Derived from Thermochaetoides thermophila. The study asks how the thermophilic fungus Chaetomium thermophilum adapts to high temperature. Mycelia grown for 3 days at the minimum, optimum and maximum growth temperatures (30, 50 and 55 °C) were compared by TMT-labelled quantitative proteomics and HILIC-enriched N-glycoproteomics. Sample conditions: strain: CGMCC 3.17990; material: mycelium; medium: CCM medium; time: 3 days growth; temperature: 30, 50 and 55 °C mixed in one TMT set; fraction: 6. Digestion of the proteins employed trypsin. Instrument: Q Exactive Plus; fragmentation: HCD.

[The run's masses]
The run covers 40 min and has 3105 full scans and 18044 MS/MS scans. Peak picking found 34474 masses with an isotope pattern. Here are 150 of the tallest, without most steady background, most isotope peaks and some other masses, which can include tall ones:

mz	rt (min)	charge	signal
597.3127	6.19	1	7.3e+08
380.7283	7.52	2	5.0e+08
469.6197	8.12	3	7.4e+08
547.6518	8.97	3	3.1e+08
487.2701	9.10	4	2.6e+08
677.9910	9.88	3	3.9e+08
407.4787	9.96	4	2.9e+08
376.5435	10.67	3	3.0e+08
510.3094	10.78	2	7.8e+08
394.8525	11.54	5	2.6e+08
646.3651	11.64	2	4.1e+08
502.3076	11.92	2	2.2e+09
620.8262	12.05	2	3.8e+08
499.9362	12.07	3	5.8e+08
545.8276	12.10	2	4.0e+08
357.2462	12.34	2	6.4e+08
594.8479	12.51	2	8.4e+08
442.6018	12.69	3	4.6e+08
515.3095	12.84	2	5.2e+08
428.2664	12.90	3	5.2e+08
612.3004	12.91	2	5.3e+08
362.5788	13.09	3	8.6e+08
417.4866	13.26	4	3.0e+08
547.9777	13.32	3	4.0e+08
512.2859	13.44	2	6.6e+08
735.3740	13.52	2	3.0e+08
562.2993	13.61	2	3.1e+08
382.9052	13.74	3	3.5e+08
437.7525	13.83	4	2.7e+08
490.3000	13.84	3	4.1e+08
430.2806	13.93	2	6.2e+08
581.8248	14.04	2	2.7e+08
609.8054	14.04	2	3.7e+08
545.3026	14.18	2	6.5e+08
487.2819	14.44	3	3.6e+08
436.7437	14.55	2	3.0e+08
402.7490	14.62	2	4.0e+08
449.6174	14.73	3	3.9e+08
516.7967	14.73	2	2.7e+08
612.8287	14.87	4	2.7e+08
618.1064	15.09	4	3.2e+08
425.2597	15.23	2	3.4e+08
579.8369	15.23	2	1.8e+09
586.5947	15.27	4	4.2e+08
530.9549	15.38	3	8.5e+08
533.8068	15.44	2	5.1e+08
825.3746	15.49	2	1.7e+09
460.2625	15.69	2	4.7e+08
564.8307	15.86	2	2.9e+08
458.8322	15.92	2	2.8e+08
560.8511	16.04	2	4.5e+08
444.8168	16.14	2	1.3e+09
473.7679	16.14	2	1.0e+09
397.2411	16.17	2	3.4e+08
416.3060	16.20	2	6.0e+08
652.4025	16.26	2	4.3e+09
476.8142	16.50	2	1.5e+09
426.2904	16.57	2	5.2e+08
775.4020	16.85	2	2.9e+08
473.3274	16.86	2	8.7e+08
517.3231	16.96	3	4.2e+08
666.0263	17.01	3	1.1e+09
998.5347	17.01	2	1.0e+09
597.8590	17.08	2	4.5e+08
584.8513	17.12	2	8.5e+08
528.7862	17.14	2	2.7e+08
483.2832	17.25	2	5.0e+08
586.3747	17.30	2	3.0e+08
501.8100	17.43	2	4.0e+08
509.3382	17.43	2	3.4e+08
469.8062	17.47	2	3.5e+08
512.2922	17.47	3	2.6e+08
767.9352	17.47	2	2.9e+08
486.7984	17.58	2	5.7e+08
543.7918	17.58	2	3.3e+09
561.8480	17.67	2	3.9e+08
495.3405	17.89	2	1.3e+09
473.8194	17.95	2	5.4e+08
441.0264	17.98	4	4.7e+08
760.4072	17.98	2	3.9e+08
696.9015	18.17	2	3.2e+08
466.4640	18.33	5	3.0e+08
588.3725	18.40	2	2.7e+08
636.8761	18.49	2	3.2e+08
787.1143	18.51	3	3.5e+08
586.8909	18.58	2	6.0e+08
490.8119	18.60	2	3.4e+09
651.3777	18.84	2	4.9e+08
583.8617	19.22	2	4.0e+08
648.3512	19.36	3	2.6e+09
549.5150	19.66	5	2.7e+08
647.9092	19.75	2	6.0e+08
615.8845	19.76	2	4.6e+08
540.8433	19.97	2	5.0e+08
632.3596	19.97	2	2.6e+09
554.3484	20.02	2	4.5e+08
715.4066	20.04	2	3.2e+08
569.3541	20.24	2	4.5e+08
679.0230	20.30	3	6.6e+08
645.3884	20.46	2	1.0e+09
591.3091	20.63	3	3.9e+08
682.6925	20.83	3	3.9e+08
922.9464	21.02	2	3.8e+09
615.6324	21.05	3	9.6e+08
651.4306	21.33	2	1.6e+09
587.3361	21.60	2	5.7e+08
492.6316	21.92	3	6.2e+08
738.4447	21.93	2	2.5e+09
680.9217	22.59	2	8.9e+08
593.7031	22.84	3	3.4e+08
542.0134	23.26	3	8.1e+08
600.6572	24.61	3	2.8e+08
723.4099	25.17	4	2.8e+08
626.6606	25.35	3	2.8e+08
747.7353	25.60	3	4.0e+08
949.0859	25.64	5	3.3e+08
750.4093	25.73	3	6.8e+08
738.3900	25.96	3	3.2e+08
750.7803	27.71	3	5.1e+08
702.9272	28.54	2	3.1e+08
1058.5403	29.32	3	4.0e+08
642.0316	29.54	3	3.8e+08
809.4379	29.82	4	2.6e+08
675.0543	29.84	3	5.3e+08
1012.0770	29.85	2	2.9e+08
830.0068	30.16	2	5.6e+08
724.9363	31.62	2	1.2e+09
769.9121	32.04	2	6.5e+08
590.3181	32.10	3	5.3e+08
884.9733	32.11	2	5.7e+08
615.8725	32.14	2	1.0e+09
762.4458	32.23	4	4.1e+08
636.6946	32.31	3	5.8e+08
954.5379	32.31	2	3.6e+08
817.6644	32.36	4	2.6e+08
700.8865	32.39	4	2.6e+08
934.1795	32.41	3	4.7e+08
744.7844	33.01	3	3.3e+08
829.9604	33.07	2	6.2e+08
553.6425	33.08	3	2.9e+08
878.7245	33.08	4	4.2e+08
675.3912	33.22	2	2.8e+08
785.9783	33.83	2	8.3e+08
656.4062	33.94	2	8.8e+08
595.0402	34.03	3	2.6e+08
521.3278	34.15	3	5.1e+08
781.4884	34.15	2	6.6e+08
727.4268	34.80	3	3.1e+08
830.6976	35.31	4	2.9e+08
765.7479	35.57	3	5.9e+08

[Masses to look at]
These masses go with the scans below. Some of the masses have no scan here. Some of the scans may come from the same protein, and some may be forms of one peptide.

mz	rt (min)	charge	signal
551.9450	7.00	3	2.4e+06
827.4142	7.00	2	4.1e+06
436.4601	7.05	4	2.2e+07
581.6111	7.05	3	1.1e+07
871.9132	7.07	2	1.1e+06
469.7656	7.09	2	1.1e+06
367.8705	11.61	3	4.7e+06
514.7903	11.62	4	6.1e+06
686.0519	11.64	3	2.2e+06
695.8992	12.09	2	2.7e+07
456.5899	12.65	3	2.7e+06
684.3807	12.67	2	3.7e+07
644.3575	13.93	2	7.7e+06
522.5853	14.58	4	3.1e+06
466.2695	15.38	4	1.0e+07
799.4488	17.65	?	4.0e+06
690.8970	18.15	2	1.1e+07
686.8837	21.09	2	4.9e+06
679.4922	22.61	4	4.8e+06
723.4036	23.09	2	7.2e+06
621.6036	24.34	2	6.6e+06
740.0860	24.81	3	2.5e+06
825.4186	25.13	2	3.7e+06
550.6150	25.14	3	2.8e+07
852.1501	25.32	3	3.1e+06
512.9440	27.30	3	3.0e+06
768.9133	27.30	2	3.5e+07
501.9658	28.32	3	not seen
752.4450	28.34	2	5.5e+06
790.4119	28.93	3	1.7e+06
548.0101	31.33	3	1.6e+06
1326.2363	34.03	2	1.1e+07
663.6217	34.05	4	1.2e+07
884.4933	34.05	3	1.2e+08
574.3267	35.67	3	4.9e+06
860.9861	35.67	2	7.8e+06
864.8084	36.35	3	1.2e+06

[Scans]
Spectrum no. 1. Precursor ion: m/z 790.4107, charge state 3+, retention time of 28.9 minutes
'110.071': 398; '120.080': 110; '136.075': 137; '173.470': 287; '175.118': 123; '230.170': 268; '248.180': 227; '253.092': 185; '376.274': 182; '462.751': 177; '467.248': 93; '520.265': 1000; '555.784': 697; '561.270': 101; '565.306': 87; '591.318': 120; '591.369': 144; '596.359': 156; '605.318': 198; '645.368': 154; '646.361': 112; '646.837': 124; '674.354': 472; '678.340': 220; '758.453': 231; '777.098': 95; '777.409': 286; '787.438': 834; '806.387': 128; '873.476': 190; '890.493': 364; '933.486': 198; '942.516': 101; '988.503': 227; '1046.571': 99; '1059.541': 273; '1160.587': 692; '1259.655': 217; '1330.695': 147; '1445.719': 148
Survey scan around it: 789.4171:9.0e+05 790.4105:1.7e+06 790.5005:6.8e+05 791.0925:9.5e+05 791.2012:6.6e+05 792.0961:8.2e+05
Matches:
#1 (tmt)-EDSLIHDAVTADDIANVVSR (confidence 99%)
Peak annotations:
175.118,y1
645.368,y6
758.453,y7
873.476,y8
988.503,y9
1059.541,y10
1160.587,y11
1259.655,y12
1330.695,y13
1445.719,y14
561.270,b3
674.354,b4
787.438,b5
462.751,b6++
520.265,b7++
555.784,b8++
605.318,b9++
806.387,b13++
646.837,b10-H2O++
646.361,a4
253.092,HD internal
110.071,imm H
230.170,intact tag

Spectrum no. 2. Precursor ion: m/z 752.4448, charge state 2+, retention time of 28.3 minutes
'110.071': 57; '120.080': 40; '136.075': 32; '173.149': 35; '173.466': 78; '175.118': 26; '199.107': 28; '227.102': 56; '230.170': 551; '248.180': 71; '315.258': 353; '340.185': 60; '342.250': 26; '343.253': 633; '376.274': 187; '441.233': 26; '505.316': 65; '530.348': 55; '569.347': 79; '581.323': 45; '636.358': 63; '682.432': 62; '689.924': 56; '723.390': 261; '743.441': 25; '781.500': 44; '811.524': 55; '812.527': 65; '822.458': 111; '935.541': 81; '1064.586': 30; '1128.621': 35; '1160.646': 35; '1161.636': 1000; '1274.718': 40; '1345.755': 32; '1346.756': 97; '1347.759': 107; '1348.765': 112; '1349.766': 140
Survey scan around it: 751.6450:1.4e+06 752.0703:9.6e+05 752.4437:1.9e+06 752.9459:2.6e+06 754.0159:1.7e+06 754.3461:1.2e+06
Matches:
#1 (tmt)-IPELVSMEK(tmt) (confidence 99%)
Peak annotations:
376.274,y1
505.316,y2
636.358,y3
723.390,y4
822.458,y5
935.541,y6
1064.586,y7
1161.636,y8
581.323,y8++
343.253,b1
569.347,b3
682.432,b4
781.500,b5
1128.621,b8
315.258,a1
743.441,p-H2O++
199.107,PE-CO internal
227.102,PE internal
340.185,PEL internal
230.170,intact tag

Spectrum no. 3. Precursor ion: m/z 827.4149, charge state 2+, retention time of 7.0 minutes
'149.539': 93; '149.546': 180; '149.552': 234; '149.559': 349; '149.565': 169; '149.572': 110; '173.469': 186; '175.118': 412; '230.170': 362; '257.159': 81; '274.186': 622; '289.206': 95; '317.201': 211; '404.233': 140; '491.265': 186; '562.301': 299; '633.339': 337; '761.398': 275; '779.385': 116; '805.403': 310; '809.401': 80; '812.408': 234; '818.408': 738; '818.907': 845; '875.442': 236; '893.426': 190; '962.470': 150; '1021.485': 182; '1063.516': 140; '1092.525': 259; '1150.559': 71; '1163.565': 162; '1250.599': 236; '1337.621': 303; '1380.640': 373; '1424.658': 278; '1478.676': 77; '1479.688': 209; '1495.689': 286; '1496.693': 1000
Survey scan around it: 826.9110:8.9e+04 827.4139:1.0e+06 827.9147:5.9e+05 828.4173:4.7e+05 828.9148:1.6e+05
Matches:
#1 (tmt)-SSSAAQNSTSTEVR (confidence 99%)
Peak annotations:
175.118,y1
274.186,y2
779.385,y7
893.426,y8
1021.485,y9
1092.525,y10
1163.565,y11
1250.599,y12
1337.621,y13
317.201,b1
404.233,b2
491.265,b3
562.301,b4
633.339,b5
761.398,b6
875.442,b7
962.470,b8
1063.516,b9
1150.559,b10
1380.640,b12
257.159,y2-NH3
289.206,a1
818.408,p-H2O++
818.907,p-NH3++
230.170,intact tag

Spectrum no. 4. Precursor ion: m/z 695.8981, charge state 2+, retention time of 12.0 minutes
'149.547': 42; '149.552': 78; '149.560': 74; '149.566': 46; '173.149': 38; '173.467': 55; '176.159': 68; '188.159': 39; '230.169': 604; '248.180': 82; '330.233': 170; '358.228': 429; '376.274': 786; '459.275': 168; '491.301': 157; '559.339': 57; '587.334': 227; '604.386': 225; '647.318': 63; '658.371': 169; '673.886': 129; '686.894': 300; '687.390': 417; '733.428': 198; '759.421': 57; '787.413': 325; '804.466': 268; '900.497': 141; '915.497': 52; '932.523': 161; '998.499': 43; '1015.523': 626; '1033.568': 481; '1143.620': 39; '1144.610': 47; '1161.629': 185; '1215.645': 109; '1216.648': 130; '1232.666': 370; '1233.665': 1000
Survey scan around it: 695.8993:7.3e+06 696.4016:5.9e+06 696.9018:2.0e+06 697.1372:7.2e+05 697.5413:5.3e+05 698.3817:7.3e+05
Matches:
#1 (tmt)-QTQAELDK(tmt) (confidence 99%)
Peak annotations:
376.274,y1
491.301,y2
604.386,y3
733.428,y4
804.466,y5
932.523,y6
1033.568,y7
358.228,b1
459.275,b2
587.334,b3
658.371,b4
787.413,b5
900.497,b6
1015.523,b7
915.497,y6-NH3
998.499,b7-NH3
330.233,a1
559.339,a3
759.421,a5
686.894,p-H2O++
687.390,p-NH3++
230.169,intact tag

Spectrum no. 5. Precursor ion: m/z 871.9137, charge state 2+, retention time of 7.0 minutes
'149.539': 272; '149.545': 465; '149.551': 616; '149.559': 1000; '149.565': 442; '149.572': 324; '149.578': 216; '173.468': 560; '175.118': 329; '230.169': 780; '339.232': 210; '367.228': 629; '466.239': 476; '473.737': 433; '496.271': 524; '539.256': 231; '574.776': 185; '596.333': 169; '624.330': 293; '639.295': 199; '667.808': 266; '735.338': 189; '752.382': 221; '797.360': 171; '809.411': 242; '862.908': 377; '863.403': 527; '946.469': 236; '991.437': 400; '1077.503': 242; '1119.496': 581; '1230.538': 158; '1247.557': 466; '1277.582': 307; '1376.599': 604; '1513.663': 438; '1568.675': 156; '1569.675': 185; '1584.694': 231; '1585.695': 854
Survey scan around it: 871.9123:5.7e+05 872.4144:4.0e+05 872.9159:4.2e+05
Matches:
#1 (tmt)-HEQGAGHMAEGYAR (confidence 99%)
Peak annotations:
175.118,y1
466.239,y4
797.360,y7
991.437,y9
1119.496,y11
1247.557,y12
1376.599,y13
367.228,b1
496.271,b2
624.330,b3
752.382,b5
809.411,b6
946.469,b7
473.737,b7++
1077.503,b8
539.256,b8++
574.776,b9++
1277.582,b10
639.295,b10++
667.808,b11++
1230.538,y12-NH3
339.232,a1
596.333,a3
862.908,p-H2O++
863.403,p-NH3++
230.169,intact tag

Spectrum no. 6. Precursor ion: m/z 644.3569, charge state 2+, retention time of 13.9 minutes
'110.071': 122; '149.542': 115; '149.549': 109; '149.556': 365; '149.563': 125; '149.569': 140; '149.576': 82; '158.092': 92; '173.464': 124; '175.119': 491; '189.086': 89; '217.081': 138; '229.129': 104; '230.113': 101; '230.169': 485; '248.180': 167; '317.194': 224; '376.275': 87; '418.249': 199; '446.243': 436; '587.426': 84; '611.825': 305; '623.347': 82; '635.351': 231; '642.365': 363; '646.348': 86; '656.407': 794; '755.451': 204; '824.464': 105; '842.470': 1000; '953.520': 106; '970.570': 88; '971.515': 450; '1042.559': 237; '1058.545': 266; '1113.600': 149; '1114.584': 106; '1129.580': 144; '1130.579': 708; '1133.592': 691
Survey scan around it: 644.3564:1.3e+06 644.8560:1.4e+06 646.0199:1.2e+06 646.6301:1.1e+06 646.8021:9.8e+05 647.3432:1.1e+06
Matches:
#1 (tmt)-SEPVLSEAAR (confidence 99%)
Peak annotations:
175.119,y1
317.194,y3
646.348,y6
446.243,b2
642.365,b4
755.451,b5
842.470,b6
971.515,b7
1042.559,b8
1113.600,b9
158.092,y1-NH3
229.129,y2-NH3
824.464,b6-H2O
953.520,b7-H2O
418.249,a2
635.351,p-H2O++
189.086,SE-CO internal
217.081,SE internal
230.169,intact tag

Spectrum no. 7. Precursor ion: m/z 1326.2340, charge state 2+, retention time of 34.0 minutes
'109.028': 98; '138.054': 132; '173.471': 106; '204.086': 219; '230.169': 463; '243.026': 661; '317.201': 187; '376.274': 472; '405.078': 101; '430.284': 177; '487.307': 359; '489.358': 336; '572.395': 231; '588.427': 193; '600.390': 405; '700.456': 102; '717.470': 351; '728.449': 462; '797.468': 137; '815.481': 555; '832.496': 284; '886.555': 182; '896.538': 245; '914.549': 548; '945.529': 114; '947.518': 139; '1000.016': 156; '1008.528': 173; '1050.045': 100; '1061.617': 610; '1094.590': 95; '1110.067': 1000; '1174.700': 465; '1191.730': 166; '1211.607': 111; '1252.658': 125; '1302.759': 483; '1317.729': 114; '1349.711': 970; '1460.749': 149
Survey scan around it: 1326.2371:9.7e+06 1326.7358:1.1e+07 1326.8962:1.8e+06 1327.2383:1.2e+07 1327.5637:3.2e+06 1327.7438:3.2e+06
Matches:
#1 (tmt)-SLGIQSVFLQPGTFDDEVLK(tmt) (confidence 99%)
Peak annotations:
376.274,y1
489.358,y2
588.427,y3
717.470,y4
832.496,y5
947.518,y6
1094.590,y7
1252.658,y9
1349.711,y10
317.201,b1
430.284,b2
487.307,b3
600.390,b4
728.449,b5
815.481,b6
914.549,b7
1061.617,b8
1174.700,b9
1302.759,b10
1460.749,y11-NH3
797.468,b6-H2O
896.538,b7-H2O
572.395,a4
700.456,a5
886.555,a7
1317.729,p-NH3++
230.169,intact tag

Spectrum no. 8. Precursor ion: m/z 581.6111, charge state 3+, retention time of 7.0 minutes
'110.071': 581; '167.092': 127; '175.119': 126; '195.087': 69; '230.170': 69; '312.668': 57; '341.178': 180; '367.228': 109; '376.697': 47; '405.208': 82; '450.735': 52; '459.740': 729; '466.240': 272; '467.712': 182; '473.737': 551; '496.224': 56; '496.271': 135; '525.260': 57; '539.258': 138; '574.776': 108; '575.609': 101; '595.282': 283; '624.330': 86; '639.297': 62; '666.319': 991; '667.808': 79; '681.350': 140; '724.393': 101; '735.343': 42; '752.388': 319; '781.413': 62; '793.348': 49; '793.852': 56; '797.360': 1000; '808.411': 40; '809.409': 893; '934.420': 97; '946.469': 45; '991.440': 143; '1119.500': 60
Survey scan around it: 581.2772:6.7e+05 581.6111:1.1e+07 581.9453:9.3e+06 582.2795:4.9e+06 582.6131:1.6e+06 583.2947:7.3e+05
The same neutral mass as scan 5, at another charge and at about the same time. Shared peaks include scan 5's b9++, b10++, b11++, y1, y4, y7, y9 and y11.
Matches:
#1 (tmt)-HEQGAGHMAEGYAR (confidence 99%)
Peak annotations:
175.119,y1
466.240,y4
595.282,y5
666.319,y6
797.360,y7
934.420,y8
467.712,y8++
991.440,y9
496.224,y9++
1119.500,y11
367.228,b1
496.271,b2
624.330,b3
312.668,b3++
681.350,b4
341.178,b4++
752.388,b5
376.697,b5++
809.409,b6
405.208,b6++
946.469,b7
473.737,b7++
539.258,b8++
574.776,b9++
639.297,b10++
667.808,b11++
724.393,a5
781.413,a6
575.609,p-H2O+++
167.092,GH-CO internal
195.087,GH internal
110.071,imm H
230.170,intact tag

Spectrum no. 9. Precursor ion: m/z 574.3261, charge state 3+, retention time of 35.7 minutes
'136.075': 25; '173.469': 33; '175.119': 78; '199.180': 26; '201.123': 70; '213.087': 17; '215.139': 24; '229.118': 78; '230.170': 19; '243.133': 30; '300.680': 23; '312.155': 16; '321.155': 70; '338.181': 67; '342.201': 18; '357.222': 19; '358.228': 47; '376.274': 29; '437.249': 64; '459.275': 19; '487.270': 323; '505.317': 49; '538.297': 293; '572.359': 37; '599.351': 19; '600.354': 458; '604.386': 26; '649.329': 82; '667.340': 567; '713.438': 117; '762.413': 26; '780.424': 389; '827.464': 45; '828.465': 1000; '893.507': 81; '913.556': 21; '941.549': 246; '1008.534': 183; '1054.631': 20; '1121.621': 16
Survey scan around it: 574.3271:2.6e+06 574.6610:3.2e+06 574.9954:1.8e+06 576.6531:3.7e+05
Matches:
#1 (tmt)-QELIDIIETVYR (confidence 99%)
Peak annotations:
175.119,y1
338.181,y2
437.249,y3
538.297,y4
667.340,y5
780.424,y6
893.507,y7
1008.534,y8
1121.621,y9
358.228,b1
487.270,b2
600.354,b3
713.438,b4
828.465,b5
941.549,b6
1054.631,b7
321.155,y2-NH3
649.329,y5-H2O
762.413,y6-H2O
459.275,a2
572.359,a3
913.556,a6
201.123,TV internal
215.139,EL-CO internal
229.118,ID internal
243.133,EL internal
342.201,LID internal
136.075,imm Y
230.170,intact tag

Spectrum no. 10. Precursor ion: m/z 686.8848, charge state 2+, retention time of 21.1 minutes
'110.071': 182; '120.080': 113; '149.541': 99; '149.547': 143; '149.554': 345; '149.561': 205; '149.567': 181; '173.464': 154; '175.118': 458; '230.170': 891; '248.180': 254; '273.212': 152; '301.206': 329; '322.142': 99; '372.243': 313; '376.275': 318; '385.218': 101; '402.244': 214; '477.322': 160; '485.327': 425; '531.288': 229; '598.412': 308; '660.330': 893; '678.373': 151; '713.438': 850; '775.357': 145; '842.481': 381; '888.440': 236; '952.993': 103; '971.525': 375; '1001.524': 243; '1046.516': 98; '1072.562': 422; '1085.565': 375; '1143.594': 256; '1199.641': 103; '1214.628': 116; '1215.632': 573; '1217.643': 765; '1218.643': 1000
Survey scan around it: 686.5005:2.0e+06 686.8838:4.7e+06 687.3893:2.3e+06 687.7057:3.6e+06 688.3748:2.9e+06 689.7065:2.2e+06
Matches:
#1 (tmt)-AALLDEENLR (confidence 99%)
Peak annotations:
175.118,y1
402.244,y3
531.288,y4
660.330,y5
775.357,y6
888.440,y7
1001.524,y8
1072.562,y9
301.206,b1
372.243,b2
485.327,b3
598.412,b4
713.438,b5
842.481,b6
971.525,b7
1085.565,b8
385.218,y3-NH3
273.212,a1
678.373,p-NH3++
230.170,intact tag

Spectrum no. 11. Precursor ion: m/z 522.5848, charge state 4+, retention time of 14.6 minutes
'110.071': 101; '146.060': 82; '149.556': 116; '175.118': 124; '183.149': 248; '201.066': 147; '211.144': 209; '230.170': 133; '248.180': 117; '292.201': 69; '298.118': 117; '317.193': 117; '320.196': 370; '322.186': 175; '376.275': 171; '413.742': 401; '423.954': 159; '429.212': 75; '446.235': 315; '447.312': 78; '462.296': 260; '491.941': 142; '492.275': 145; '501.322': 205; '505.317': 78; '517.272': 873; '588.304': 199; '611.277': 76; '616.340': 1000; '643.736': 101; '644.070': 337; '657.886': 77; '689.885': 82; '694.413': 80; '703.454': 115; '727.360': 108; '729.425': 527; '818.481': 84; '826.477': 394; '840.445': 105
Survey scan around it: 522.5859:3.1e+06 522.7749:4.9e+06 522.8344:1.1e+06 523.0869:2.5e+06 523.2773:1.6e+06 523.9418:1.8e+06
Matches:
#1 (tmt)-K(tmt)LPK(tmt)DDVVEK(tmt) (confidence 65%)
Peak annotations:
376.275,y1
505.317,y2
703.454,y4
818.481,y5
694.413,y8++
423.954,b5+++
462.296,b6+++
230.170,intact tag

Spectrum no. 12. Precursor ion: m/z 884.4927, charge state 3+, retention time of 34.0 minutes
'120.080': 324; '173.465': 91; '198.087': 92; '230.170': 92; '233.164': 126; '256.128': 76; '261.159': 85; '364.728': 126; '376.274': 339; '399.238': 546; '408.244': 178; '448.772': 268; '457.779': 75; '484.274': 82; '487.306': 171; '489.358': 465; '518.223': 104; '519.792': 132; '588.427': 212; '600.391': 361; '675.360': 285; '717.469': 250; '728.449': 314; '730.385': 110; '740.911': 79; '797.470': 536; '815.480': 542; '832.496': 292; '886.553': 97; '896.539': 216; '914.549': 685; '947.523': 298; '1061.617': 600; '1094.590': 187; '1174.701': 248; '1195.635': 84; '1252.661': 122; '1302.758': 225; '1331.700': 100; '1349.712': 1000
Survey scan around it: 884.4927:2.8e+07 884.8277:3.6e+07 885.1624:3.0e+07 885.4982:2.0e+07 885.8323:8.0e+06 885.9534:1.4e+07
Same neutral mass as scan 7, in a different charge state and at about the same time. The peaks in common include scan 7's y2, y3, y4, y5, y6, y7, y9 and y10.
Matches:
#1 (tmt)-SLGIQSVFLQPGTFDDEVLK(tmt) (confidence 99%)
Peak annotations:
376.274,y1
489.358,y2
588.427,y3
717.469,y4
832.496,y5
947.523,y6
1094.590,y7
1195.635,y8
1252.661,y9
1349.712,y10
675.360,y10++
487.306,b3
600.391,b4
728.449,b5
815.480,b6
914.549,b7
1061.617,b8
1174.701,b9
1302.758,b10
1331.700,y10-H2O
730.385,y11-H2O++
797.470,b6-H2O
896.539,b7-H2O
886.553,a7
233.164,FL-CO internal
256.128,PGT internal
261.159,FL internal
518.223,PGTFD internal
120.080,imm F
230.170,intact tag

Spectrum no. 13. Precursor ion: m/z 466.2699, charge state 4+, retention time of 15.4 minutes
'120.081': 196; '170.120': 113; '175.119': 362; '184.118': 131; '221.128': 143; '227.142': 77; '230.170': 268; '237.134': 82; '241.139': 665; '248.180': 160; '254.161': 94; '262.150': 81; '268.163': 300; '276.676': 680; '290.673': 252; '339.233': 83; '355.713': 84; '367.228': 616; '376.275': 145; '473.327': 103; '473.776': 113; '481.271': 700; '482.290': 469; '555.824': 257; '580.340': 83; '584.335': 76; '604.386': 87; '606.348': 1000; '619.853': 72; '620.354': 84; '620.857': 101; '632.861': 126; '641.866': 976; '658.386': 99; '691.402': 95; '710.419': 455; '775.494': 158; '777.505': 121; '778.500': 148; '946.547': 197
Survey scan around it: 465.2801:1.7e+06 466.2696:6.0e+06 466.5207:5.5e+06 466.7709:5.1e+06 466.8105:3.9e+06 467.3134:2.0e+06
Matches:
#1 (tmt)-HNVATFPRPPIVER (confidence 99%)
Peak annotations:
175.119,y1
710.419,y6
355.713,y6++
482.290,y8++
555.824,y9++
606.348,y10++
641.866,y11++
691.402,y12++
367.228,b1
184.118,b1++
481.271,b2
241.139,b2++
580.340,b3
290.673,b3++
946.547,y8-NH3
473.776,y8-NH3++
632.861,y11-H2O++
339.233,a1
254.161,PR internal
120.081,imm F
230.170,intact tag

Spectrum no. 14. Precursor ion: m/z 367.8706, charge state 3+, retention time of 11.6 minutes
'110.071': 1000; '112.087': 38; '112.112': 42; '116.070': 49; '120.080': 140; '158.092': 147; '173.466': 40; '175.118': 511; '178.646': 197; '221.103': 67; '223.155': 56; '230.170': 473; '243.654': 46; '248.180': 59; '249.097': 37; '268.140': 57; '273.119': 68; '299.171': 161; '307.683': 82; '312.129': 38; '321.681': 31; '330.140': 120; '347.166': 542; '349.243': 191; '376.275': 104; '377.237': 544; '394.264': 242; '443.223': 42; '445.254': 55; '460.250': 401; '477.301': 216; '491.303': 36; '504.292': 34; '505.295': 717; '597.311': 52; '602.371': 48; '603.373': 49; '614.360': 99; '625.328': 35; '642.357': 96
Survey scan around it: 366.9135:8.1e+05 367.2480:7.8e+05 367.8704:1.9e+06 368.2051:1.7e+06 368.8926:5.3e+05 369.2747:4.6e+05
Matches:
#1 (tmt)-FQHIGDR (confidence 98%)
Peak annotations:
175.118,y1
347.166,y3
460.250,y4
597.311,y5
377.237,b1
505.295,b2
642.357,b3
321.681,b3++
158.092,y1-NH3
273.119,y2-NH3
330.140,y3-NH3
443.223,y4-NH3
625.328,b3-NH3
349.243,a1
477.301,a2
614.360,a3
110.071,imm H
112.087,imm R-NH3
120.080,imm F
230.170,intact tag

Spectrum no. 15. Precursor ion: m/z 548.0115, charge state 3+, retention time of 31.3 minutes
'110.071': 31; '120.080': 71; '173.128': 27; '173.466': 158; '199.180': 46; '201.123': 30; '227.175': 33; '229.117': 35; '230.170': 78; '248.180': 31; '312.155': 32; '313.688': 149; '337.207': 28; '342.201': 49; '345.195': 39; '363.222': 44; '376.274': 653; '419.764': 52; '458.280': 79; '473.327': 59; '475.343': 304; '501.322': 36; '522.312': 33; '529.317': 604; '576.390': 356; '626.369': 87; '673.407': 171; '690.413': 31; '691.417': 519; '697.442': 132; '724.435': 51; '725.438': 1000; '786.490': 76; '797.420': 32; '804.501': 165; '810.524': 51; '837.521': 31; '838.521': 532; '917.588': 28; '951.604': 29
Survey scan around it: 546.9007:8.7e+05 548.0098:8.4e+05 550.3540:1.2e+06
Matches:
#1 (tmt)-DLAPVLLDTVK(tmt) (confidence 99%)
Peak annotations:
376.274,y1
475.343,y2
576.390,y3
691.417,y4
804.501,y5
917.588,y6
345.195,b1
458.280,b2
529.317,b3
626.369,b4
725.438,b5
838.521,b6
951.604,b7
673.407,y4-H2O
337.207,y4-H2O++
786.490,y5-H2O
501.322,a3
697.442,a5
810.524,a6
173.128,TV-CO internal
199.180,LL-CO internal
201.123,TV internal
227.175,LL internal
229.117,LD internal
342.201,LLD internal
230.170,intact tag

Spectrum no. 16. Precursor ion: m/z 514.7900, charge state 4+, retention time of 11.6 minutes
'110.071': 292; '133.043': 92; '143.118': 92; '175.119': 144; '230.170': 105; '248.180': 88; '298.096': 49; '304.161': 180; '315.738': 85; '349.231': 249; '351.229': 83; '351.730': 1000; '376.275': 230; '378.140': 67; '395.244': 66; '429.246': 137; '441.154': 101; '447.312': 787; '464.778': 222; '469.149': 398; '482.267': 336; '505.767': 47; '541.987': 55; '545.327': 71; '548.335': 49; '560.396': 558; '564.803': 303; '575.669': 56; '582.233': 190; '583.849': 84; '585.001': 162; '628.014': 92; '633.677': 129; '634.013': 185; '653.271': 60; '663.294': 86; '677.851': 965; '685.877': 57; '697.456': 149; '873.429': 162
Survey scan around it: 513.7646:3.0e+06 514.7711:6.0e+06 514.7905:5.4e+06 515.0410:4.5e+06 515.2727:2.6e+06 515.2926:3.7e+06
Matches:
#1 (tmt)-K(tmt)DPEVRPLTEEER (confidence 99%)
Peak annotations:
175.119,y1
304.161,y2
663.294,y5
873.429,y7
564.803,y9++
677.851,y11++
351.730,b2++
464.778,b4++
395.244,b6+++
541.987,b10+++
585.001,b11+++
628.014,b12+++
583.849,b6-NH3++
230.170,intact tag

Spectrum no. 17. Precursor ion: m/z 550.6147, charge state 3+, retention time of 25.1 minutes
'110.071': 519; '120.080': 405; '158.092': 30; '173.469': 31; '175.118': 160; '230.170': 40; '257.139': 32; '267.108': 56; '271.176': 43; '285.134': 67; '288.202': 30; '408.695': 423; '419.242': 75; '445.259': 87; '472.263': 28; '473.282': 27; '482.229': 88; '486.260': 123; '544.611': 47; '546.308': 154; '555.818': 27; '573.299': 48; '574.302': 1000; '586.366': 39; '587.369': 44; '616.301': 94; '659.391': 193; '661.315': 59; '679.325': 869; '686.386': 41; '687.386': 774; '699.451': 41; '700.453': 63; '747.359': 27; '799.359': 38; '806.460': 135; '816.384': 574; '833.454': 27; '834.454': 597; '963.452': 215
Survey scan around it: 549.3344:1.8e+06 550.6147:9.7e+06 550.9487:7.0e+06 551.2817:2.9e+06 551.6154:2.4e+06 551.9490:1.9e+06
Matches:
#1 (tmt)-TGGEIFHEMMLR (confidence 99%)
Peak annotations:
175.118,y1
288.202,y2
419.242,y3
679.325,y5
816.384,y6
408.695,y6++
963.452,y7
482.229,y7++
445.259,b3
574.302,b4
687.386,b5
834.454,b6
486.260,b7++
616.301,b9++
158.092,y1-NH3
271.176,y2-NH3
661.315,y5-H2O
799.359,y6-NH3
546.308,a4
659.391,a5
806.460,a6
544.611,p-H2O+++
257.139,FH-CO internal
267.108,HE internal
285.134,FH internal
110.071,imm H
120.080,imm F
230.170,intact tag

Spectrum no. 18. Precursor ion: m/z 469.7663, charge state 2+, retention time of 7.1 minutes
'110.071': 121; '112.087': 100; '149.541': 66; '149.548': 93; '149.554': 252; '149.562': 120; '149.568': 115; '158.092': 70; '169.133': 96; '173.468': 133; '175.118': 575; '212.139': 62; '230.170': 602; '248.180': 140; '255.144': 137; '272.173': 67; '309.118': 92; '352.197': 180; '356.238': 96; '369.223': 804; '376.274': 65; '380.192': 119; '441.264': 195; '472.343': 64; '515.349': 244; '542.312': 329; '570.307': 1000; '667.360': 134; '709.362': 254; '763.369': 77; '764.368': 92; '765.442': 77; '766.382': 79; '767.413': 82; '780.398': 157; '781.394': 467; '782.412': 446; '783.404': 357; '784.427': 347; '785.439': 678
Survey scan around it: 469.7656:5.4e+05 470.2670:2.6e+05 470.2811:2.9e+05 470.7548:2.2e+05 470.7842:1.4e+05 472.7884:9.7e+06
Matches:
#1 (tmt)-APGDPPR (confidence 35%)
Peak annotations:
175.118,y1
272.173,y2
369.223,y3
570.307,b4
667.360,b5
158.092,y1-NH3
255.144,y2-NH3
352.197,y3-NH3
542.312,a4
112.087,imm R-NH3
230.170,intact tag

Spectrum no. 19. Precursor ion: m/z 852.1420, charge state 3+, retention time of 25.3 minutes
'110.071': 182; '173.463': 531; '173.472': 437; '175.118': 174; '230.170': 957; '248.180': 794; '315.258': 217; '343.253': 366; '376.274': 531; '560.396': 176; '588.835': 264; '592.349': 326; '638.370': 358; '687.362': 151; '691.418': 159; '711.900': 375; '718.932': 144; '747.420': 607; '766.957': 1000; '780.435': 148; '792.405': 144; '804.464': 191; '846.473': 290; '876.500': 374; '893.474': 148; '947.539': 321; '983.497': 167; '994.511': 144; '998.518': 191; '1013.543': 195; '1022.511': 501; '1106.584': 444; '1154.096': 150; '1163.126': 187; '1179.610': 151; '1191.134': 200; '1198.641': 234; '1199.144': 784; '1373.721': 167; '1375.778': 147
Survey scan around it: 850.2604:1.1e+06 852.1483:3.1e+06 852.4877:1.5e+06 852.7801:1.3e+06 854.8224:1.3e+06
Matches:
#1 (tmt)-IWSYNEPPK(tmt)EYEAIK(tmt) (confidence 90%)
Peak annotations:
376.274,y1
560.396,y3
766.957,y9++
1013.543,y13++
1106.584,y14++
343.253,b1
893.474,b5
1022.511,b6
315.258,a1
994.511,a6
846.473,p-NH3+++
747.420,PK(tmt)EY internal
230.170,intact tag

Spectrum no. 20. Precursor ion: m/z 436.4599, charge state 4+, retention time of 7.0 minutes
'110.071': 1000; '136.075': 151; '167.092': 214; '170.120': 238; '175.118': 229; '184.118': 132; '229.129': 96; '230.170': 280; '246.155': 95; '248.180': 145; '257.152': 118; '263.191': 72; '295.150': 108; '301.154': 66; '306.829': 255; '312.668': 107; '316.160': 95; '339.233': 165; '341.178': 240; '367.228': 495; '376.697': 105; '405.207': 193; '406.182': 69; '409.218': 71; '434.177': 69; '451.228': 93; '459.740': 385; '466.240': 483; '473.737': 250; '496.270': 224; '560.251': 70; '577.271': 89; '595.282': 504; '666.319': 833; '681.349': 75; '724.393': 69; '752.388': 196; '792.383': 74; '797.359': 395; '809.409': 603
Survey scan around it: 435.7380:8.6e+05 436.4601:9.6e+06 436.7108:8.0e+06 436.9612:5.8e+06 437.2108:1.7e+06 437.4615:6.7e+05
The same neutral mass as scan 8, in a different charge state and at about the same time. Shared peaks include scan 8's b6, b6++, b7++, y1, y4, y5, y6 and y7.
Matches:
#1 (tmt)-HEQGAGHMAEGYAR (confidence 99%)
Peak annotations:
175.118,y1
246.155,y2
409.218,y3
466.240,y4
595.282,y5
666.319,y6
797.359,y7
560.251,y11++
367.228,b1
184.118,b1++
496.270,b2
312.668,b3++
681.349,b4
341.178,b4++
752.388,b5
376.697,b5++
809.409,b6
405.207,b6++
473.737,b7++
316.160,b7+++
229.129,y2-NH3
577.271,y5-H2O
792.383,b6-NH3
339.233,a1
724.393,a5
110.071,imm H
136.075,imm Y
230.170,intact tag

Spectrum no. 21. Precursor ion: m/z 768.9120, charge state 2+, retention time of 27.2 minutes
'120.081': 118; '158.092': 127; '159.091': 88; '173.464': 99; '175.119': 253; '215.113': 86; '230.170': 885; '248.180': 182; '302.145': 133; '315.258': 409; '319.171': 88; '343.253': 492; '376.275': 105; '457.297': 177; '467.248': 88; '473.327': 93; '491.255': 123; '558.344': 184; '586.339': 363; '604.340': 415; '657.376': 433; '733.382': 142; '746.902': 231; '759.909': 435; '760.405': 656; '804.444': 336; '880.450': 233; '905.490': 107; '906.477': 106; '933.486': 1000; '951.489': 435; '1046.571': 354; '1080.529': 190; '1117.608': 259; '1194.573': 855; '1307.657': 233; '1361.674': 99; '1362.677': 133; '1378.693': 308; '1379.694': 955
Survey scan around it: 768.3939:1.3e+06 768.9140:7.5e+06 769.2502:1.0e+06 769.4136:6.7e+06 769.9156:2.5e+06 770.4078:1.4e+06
Matches:
#1 (tmt)-INEAFEIATSGR (confidence 99%)
Peak annotations:
175.119,y1
319.171,y3
491.255,y5
604.340,y6
733.382,y7
880.450,y8
951.489,y9
1080.529,y10
1194.573,y11
343.253,b1
457.297,b2
586.339,b3
657.376,b4
804.444,b5
933.486,b6
1046.571,b7
1117.608,b8
158.092,y1-NH3
215.113,y2-NH3
302.145,y3-NH3
315.258,a1
558.344,a3
905.490,a6
759.909,p-H2O++
760.405,p-NH3++
120.081,imm F
230.170,intact tag

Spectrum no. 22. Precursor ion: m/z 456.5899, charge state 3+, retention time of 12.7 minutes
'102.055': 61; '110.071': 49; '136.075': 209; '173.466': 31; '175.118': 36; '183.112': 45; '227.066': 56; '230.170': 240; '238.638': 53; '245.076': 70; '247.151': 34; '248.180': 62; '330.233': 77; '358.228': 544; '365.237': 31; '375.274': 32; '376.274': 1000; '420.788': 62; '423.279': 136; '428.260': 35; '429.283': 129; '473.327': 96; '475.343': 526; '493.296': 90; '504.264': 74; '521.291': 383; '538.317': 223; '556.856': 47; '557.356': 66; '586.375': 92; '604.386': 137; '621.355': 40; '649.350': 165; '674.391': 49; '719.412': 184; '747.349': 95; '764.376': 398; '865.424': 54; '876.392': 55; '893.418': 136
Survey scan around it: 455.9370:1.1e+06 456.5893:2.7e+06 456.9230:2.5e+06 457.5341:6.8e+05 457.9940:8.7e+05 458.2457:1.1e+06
Matches:
#1 (tmt)-QYQDEVK(tmt) (confidence 99%)
Peak annotations:
376.274,y1
475.343,y2
604.386,y3
719.412,y4
358.228,b1
521.291,b2
649.350,b3
764.376,b4
893.418,b5
586.375,y3-H2O
504.264,b2-NH3
747.349,b4-NH3
876.392,b5-NH3
330.233,a1
493.296,a2
621.355,a3
865.424,a5
227.066,DE-H2O internal
245.076,DE internal
102.055,imm E
136.075,imm Y
230.170,intact tag

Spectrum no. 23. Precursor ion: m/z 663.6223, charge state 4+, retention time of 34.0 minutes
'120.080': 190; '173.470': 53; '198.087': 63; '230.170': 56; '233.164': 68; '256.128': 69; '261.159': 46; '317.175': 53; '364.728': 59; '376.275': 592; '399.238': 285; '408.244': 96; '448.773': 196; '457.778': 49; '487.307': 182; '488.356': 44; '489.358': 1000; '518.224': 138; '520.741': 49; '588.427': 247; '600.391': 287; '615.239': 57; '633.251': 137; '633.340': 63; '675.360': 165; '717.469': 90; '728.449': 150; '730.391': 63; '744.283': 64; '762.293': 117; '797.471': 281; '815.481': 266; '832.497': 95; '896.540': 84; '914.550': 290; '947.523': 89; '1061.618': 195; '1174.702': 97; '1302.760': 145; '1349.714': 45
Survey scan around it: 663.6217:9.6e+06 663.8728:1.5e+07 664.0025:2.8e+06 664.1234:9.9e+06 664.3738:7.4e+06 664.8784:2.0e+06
The same neutral mass as scan 12, in a different charge state and at about the same time. The peaks in common include scan 12's y1, y2, y3, y4, y5, y6, y10 and y10++.
Matches:
#1 (tmt)-SLGIQSVFLQPGTFDDEVLK(tmt) (confidence 99%)
Peak annotations:
376.275,y1
489.358,y2
588.427,y3
717.469,y4
832.497,y5
947.523,y6
1349.714,y10
675.360,y10++
487.307,b3
600.391,b4
728.449,b5
815.481,b6
914.550,b7
1061.618,b8
1174.702,b9
1302.760,b10
730.391,y11-H2O++
797.471,b6-H2O
896.540,b7-H2O
233.164,FL-CO internal
256.128,PGT internal
261.159,FL internal
518.224,PGTFD internal
633.251,PGTFDD internal
120.080,imm F
230.170,intact tag

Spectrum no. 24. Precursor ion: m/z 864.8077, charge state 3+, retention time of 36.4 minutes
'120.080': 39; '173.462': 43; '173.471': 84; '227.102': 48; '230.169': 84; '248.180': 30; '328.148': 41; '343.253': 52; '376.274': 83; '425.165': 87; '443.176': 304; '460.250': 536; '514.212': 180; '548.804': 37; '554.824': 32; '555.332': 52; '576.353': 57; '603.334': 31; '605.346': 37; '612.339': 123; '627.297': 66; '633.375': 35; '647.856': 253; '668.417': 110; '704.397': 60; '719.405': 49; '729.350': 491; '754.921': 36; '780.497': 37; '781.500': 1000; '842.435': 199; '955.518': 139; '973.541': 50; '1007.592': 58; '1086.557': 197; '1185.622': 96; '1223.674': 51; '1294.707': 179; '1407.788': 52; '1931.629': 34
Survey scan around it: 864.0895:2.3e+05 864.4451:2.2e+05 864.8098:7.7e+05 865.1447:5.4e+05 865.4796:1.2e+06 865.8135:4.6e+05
Matches:
#1 (tmt)-LPDLLPETDALVMILPGDPSTR (confidence 99%)
Peak annotations:
460.250,y4
729.350,y7
842.435,y8
955.518,y9
1086.557,y10
1185.622,y11
343.253,b1
555.332,b3
668.417,b4
781.500,b5
1007.592,b7
1223.674,b9
1294.707,b10
1407.788,b11
227.102,PE internal
328.148,PET internal
443.176,PETD internal
514.212,PETDA internal
627.297,PETDAL internal
230.169,intact tag

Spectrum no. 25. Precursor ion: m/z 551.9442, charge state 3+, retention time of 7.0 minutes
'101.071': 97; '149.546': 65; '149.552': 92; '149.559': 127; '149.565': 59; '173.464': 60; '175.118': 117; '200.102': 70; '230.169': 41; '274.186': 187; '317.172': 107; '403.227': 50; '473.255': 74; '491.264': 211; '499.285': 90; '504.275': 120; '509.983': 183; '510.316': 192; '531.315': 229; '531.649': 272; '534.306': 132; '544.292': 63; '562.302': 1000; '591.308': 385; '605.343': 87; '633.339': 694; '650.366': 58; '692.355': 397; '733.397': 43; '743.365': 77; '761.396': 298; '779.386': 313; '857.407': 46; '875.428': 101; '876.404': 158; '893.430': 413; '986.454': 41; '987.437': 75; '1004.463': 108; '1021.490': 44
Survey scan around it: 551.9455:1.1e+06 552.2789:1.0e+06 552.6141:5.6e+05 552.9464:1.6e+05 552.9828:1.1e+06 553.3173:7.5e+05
Same neutral mass as scan 3, in a different charge state and at about the same time. Recurring here: scan 3's b4, b5, b6, y1, y2, y7, y8 and y9.
Matches:
#1 (tmt)-SSSAAQNSTSTEVR (confidence 99%)
Peak annotations:
175.118,y1
274.186,y2
403.227,y3
504.275,y4
591.308,y5
692.355,y6
779.386,y7
893.430,y8
1021.490,y9
491.264,b3
562.302,b4
633.339,b5
761.396,b6
876.404,y8-NH3
1004.463,y9-NH3
473.255,b3-H2O
544.292,b4-H2O
534.306,a4
605.343,a5
733.397,a6
200.102,AQ internal
101.071,imm Q
230.169,intact tag

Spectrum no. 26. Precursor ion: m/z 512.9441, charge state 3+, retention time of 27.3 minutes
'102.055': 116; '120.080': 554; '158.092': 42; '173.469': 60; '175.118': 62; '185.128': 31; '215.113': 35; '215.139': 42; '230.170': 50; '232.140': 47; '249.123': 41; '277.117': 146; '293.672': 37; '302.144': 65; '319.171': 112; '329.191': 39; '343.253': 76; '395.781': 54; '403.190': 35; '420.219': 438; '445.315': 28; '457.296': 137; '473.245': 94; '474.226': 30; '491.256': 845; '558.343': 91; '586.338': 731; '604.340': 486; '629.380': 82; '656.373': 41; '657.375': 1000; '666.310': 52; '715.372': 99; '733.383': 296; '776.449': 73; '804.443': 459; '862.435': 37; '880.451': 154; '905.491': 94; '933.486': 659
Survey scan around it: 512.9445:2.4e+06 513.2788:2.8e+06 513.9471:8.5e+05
The same neutral mass as scan 21, in a different charge state and at about the same time. Shared peaks include scan 21's b5, b6, y1, y3, y5, y6, y7 and y8.
Matches:
#1 (tmt)-INEAFEIATSGR (confidence 99%)
Peak annotations:
175.118,y1
232.140,y2
319.171,y3
420.219,y4
491.256,y5
604.340,y6
733.383,y7
880.451,y8
343.253,b1
457.296,b2
586.338,b3
657.375,b4
804.443,b5
933.486,b6
158.092,y1-NH3
215.113,y2-NH3
302.144,y3-NH3
403.190,y4-NH3
473.245,y5-H2O
474.226,y5-NH3
293.672,y6-H2O++
715.372,y7-H2O
862.435,y8-H2O
558.343,a3
629.380,a4
776.449,a5
905.491,a6
185.128,IA internal
249.123,FE-CO internal
277.117,FE internal
102.055,imm E
120.080,imm F
230.170,intact tag

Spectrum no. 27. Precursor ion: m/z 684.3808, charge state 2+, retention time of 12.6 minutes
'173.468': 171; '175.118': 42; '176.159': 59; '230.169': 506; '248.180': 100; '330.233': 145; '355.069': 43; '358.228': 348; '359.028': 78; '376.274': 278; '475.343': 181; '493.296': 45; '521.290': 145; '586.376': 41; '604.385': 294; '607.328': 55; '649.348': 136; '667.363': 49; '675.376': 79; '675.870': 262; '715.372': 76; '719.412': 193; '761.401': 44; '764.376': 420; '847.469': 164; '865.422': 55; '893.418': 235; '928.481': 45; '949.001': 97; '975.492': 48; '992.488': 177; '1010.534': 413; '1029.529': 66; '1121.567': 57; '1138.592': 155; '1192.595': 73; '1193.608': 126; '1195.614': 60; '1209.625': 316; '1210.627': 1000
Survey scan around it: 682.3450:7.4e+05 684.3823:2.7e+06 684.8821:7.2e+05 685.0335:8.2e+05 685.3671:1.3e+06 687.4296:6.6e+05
The same neutral mass as scan 22, in a different charge state and at about the same time. The peaks in common include scan 22's b2, b3, b4, b5, y1, y2, y3 and y4.
Matches:
#1 (tmt)-QYQDEVK(tmt) (confidence 99%)
Peak annotations:
376.274,y1
475.343,y2
604.385,y3
719.412,y4
847.469,y5
1010.534,y6
358.228,b1
521.290,b2
649.348,b3
764.376,b4
893.418,b5
992.488,b6
586.376,y3-H2O
330.233,a1
493.296,a2
865.422,a5
675.376,p-H2O++
675.870,p-NH3++
230.169,intact tag

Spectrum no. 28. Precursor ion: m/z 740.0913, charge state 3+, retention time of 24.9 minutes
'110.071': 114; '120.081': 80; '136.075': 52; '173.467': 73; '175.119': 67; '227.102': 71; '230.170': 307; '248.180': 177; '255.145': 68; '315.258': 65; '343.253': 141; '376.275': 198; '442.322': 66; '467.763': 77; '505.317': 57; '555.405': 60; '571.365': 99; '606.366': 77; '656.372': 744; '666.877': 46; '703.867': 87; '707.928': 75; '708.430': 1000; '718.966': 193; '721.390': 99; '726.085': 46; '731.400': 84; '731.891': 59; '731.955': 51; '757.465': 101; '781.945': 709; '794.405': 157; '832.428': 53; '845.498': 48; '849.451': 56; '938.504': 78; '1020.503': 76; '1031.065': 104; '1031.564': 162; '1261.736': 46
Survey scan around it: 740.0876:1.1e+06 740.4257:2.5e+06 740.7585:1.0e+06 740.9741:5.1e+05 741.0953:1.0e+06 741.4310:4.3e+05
Matches:
#1 (tmt)-IVISDEGK(tmt)FDPSSIPR (confidence 90%)
Peak annotations:
175.119,y1
656.372,y6
666.877,y10++
731.400,y11++
832.428,y13++
938.504,y15++
343.253,b1
442.322,b2
555.405,b3
757.465,b5
781.945,b10++
255.145,y2-NH3
315.258,a1
120.081,imm F
230.170,intact tag

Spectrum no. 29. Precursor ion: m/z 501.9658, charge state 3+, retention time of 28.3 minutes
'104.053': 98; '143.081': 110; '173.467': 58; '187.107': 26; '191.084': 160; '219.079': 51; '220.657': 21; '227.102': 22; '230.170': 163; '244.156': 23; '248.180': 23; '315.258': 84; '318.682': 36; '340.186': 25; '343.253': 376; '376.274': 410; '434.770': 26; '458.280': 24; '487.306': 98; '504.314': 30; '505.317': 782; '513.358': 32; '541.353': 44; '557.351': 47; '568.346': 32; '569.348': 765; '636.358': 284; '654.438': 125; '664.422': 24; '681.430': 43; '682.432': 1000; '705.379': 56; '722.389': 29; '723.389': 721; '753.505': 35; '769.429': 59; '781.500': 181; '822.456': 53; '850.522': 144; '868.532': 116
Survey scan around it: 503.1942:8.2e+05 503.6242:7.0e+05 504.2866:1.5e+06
The same neutral mass as scan 2, in a different charge state and at about the same time. Shared peaks include scan 2's b3, b4, b5, y1, y2, y3, y4 and y5.
Matches:
#1 (tmt)-IPELVSMEK(tmt) (confidence 99%)
Peak annotations:
376.274,y1
505.317,y2
636.358,y3
318.682,y3++
723.389,y4
822.456,y5
343.253,b1
569.348,b3
682.432,b4
781.500,b5
868.532,b6
487.306,y2-H2O
244.156,y2-H2O++
705.379,y4-H2O
664.422,b4-H2O
850.522,b6-H2O
315.258,a1
541.353,a3
654.438,a4
753.505,a5
187.107,VS internal
191.084,SM-CO internal
219.079,SM internal
227.102,PE internal
340.186,PEL internal
104.053,imm M
230.170,intact tag

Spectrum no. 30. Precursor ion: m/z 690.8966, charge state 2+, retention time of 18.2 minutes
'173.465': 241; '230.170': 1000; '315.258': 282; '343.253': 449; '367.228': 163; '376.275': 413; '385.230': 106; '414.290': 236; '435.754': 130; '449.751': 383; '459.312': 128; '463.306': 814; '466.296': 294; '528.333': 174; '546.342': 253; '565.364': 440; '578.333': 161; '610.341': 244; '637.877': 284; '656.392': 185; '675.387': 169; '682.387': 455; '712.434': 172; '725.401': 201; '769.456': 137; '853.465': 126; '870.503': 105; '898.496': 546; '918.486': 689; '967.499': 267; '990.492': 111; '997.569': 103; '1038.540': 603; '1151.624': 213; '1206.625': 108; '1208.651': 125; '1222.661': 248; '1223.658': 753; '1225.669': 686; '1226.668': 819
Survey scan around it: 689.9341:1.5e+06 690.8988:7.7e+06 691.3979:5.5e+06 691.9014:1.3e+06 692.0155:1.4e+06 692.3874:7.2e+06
Matches:
#1 (tmt)-IANQFDSK(tmt) (confidence 99%)
Peak annotations:
376.275,y1
463.306,y2
578.333,y3
725.401,y4
853.465,y5
967.499,y6
1038.540,y7
343.253,b1
414.290,b2
528.333,b3
656.392,b4
918.486,b6
315.258,a1
682.387,p-NH3++
230.170,intact tag

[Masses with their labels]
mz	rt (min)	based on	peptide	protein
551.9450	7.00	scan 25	(tmt)-SSSAAQNSTSTEVR	Acetolactate synthase (G0S4K5)
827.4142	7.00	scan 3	(tmt)-SSSAAQNSTSTEVR	Acetolactate synthase (G0S4K5)
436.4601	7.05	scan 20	(tmt)-HEQGAGHMAEGYAR	Acetolactate synthase (G0S4K5)
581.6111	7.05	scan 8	(tmt)-HEQGAGHMAEGYAR	Acetolactate synthase (G0S4K5)
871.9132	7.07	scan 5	(tmt)-HEQGAGHMAEGYAR	Acetolactate synthase (G0S4K5)
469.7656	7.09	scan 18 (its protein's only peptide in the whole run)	(tmt)-APGDPPR (only a guess)	Zn(2)-C6 fungal-type domain-containing protein (G0S2L9), if the peptide is right (rests on one peptide)
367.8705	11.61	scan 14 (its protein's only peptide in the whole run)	(tmt)-FQHIGDR	Zinc-finger domain-containing protein (G0S1V1) (rests on one peptide)
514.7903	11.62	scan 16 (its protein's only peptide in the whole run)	(tmt)-K(tmt)DPEVRPLTEEER	Uncharacterized protein (G0RZG3) (rests on one peptide)
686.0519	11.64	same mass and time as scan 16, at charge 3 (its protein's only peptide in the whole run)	(tmt)-K(tmt)DPEVRPLTEEER	Uncharacterized protein (G0RZG3) (rests on one peptide)
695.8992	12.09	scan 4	(tmt)-QTQAELDK(tmt)	Putative heat shock protein (G0SCQ6)
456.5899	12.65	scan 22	(tmt)-QYQDEVK(tmt)	Putative heat shock protein (G0SCQ6)
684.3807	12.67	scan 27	(tmt)-QYQDEVK(tmt)	Putative heat shock protein (G0SCQ6)
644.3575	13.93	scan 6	(tmt)-SEPVLSEAAR	37S ribosomal protein S35, mitochondrial (G0S0V6)
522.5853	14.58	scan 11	(tmt)-K(tmt)LPK(tmt)DDVVEK(tmt) (uncertain)	Putative heat shock protein (G0SCQ6), if the peptide is right
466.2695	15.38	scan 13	(tmt)-HNVATFPRPPIVER	DUF427 domain-containing protein (G0S0S4)
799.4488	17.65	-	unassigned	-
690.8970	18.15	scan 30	(tmt)-IANQFDSK(tmt)	chitin synthase (G0S3N9)
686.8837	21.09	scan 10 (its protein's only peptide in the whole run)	(tmt)-AALLDEENLR	Autophagy-related protein 9 (G0SAZ3) (rests on one peptide)
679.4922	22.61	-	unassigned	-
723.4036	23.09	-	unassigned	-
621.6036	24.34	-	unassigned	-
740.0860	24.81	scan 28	(tmt)-IVISDEGK(tmt)FDPSSIPR	chitin synthase (G0S3N9)
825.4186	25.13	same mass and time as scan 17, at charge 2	(tmt)-TGGEIFHEMMLR	Acetolactate synthase (G0S4K5)
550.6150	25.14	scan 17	(tmt)-TGGEIFHEMMLR	Acetolactate synthase (G0S4K5)
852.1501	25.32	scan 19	(tmt)-IWSYNEPPK(tmt)EYEAIK(tmt)	DUF427 domain-containing protein (G0S0S4)
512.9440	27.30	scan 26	(tmt)-INEAFEIATSGR	Acetolactate synthase (G0S4K5)
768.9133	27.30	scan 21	(tmt)-INEAFEIATSGR	Acetolactate synthase (G0S4K5)
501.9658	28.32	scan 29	(tmt)-IPELVSMEK(tmt)	37S ribosomal protein S35, mitochondrial (G0S0V6)
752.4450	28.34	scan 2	(tmt)-IPELVSMEK(tmt)	37S ribosomal protein S35, mitochondrial (G0S0V6)
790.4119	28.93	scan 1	(tmt)-EDSLIHDAVTADDIANVVSR	Putative heat shock protein (G0SCQ6)
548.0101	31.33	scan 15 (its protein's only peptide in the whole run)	(tmt)-DLAPVLLDTVK(tmt)	Uncharacterized protein (G0SC41) (rests on one peptide)
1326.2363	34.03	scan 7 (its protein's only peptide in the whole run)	(tmt)-SLGIQSVFLQPGTFDDEVLK(tmt)	CoA-binding domain-containing protein (G0S7L1) (rests on one peptide)
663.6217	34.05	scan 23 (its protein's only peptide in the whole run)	(tmt)-SLGIQSVFLQPGTFDDEVLK(tmt)	CoA-binding domain-containing protein (G0S7L1) (rests on one peptide)
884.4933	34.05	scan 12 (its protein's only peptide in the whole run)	(tmt)-SLGIQSVFLQPGTFDDEVLK(tmt)	CoA-binding domain-containing protein (G0S7L1) (rests on one peptide)
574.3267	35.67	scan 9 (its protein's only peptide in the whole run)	(tmt)-QELIDIIETVYR	Spliceosomal protein DIB1 (G0S743) (rests on one peptide)
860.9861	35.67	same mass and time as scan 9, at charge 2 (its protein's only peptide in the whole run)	(tmt)-QELIDIIETVYR	Spliceosomal protein DIB1 (G0S743) (rests on one peptide)
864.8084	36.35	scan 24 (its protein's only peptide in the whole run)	(tmt)-LPDLLPETDALVMILPGDPSTR	D-isomer specific 2-hydroxyacid dehydrogenase NAD-binding domain-containing protein (G0SEP8) (rests on one peptide)

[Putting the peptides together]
- Scans 1, 4, 22 and 27: 3 peptides of Putative heat shock protein (CTHT_0058070, G0SCQ6, Chaetomium thermophilum). These scans cover residues 371-377, 395-402 and 443-462 of its 802 residues. Scan 11 may belong here too.
- Scans 2, 6 and 29: 2 peptides of 37S ribosomal protein S35, mitochondrial (CTHT_0011390, G0S0V6, Chaetomium thermophilum). These scans cover residues 129-138 and 258-266 of its 360 residues.
- Scans 3, 5, 8, 17, 20, 21, 25 and 26: 4 peptides of Acetolactate synthase (CTHT_0031330, G0S4K5, Chaetomium thermophilum). These scans cover residues 46-59, 96-107, 141-154 and 233-244 of its 696 residues.
- Scans 13 and 19: 2 peptides of DUF427 domain-containing protein (CTHT_0011060, G0S0S4, Chaetomium thermophilum). These scans cover residues 7-20 and 99-113 of its 166 residues.
- Scans 28 and 30: 2 peptides of chitin synthase (CTHT_0030070, G0S3N9, Chaetomium thermophilum). These scans cover residues 686-693 and 1686-1701 of its 1874 residues.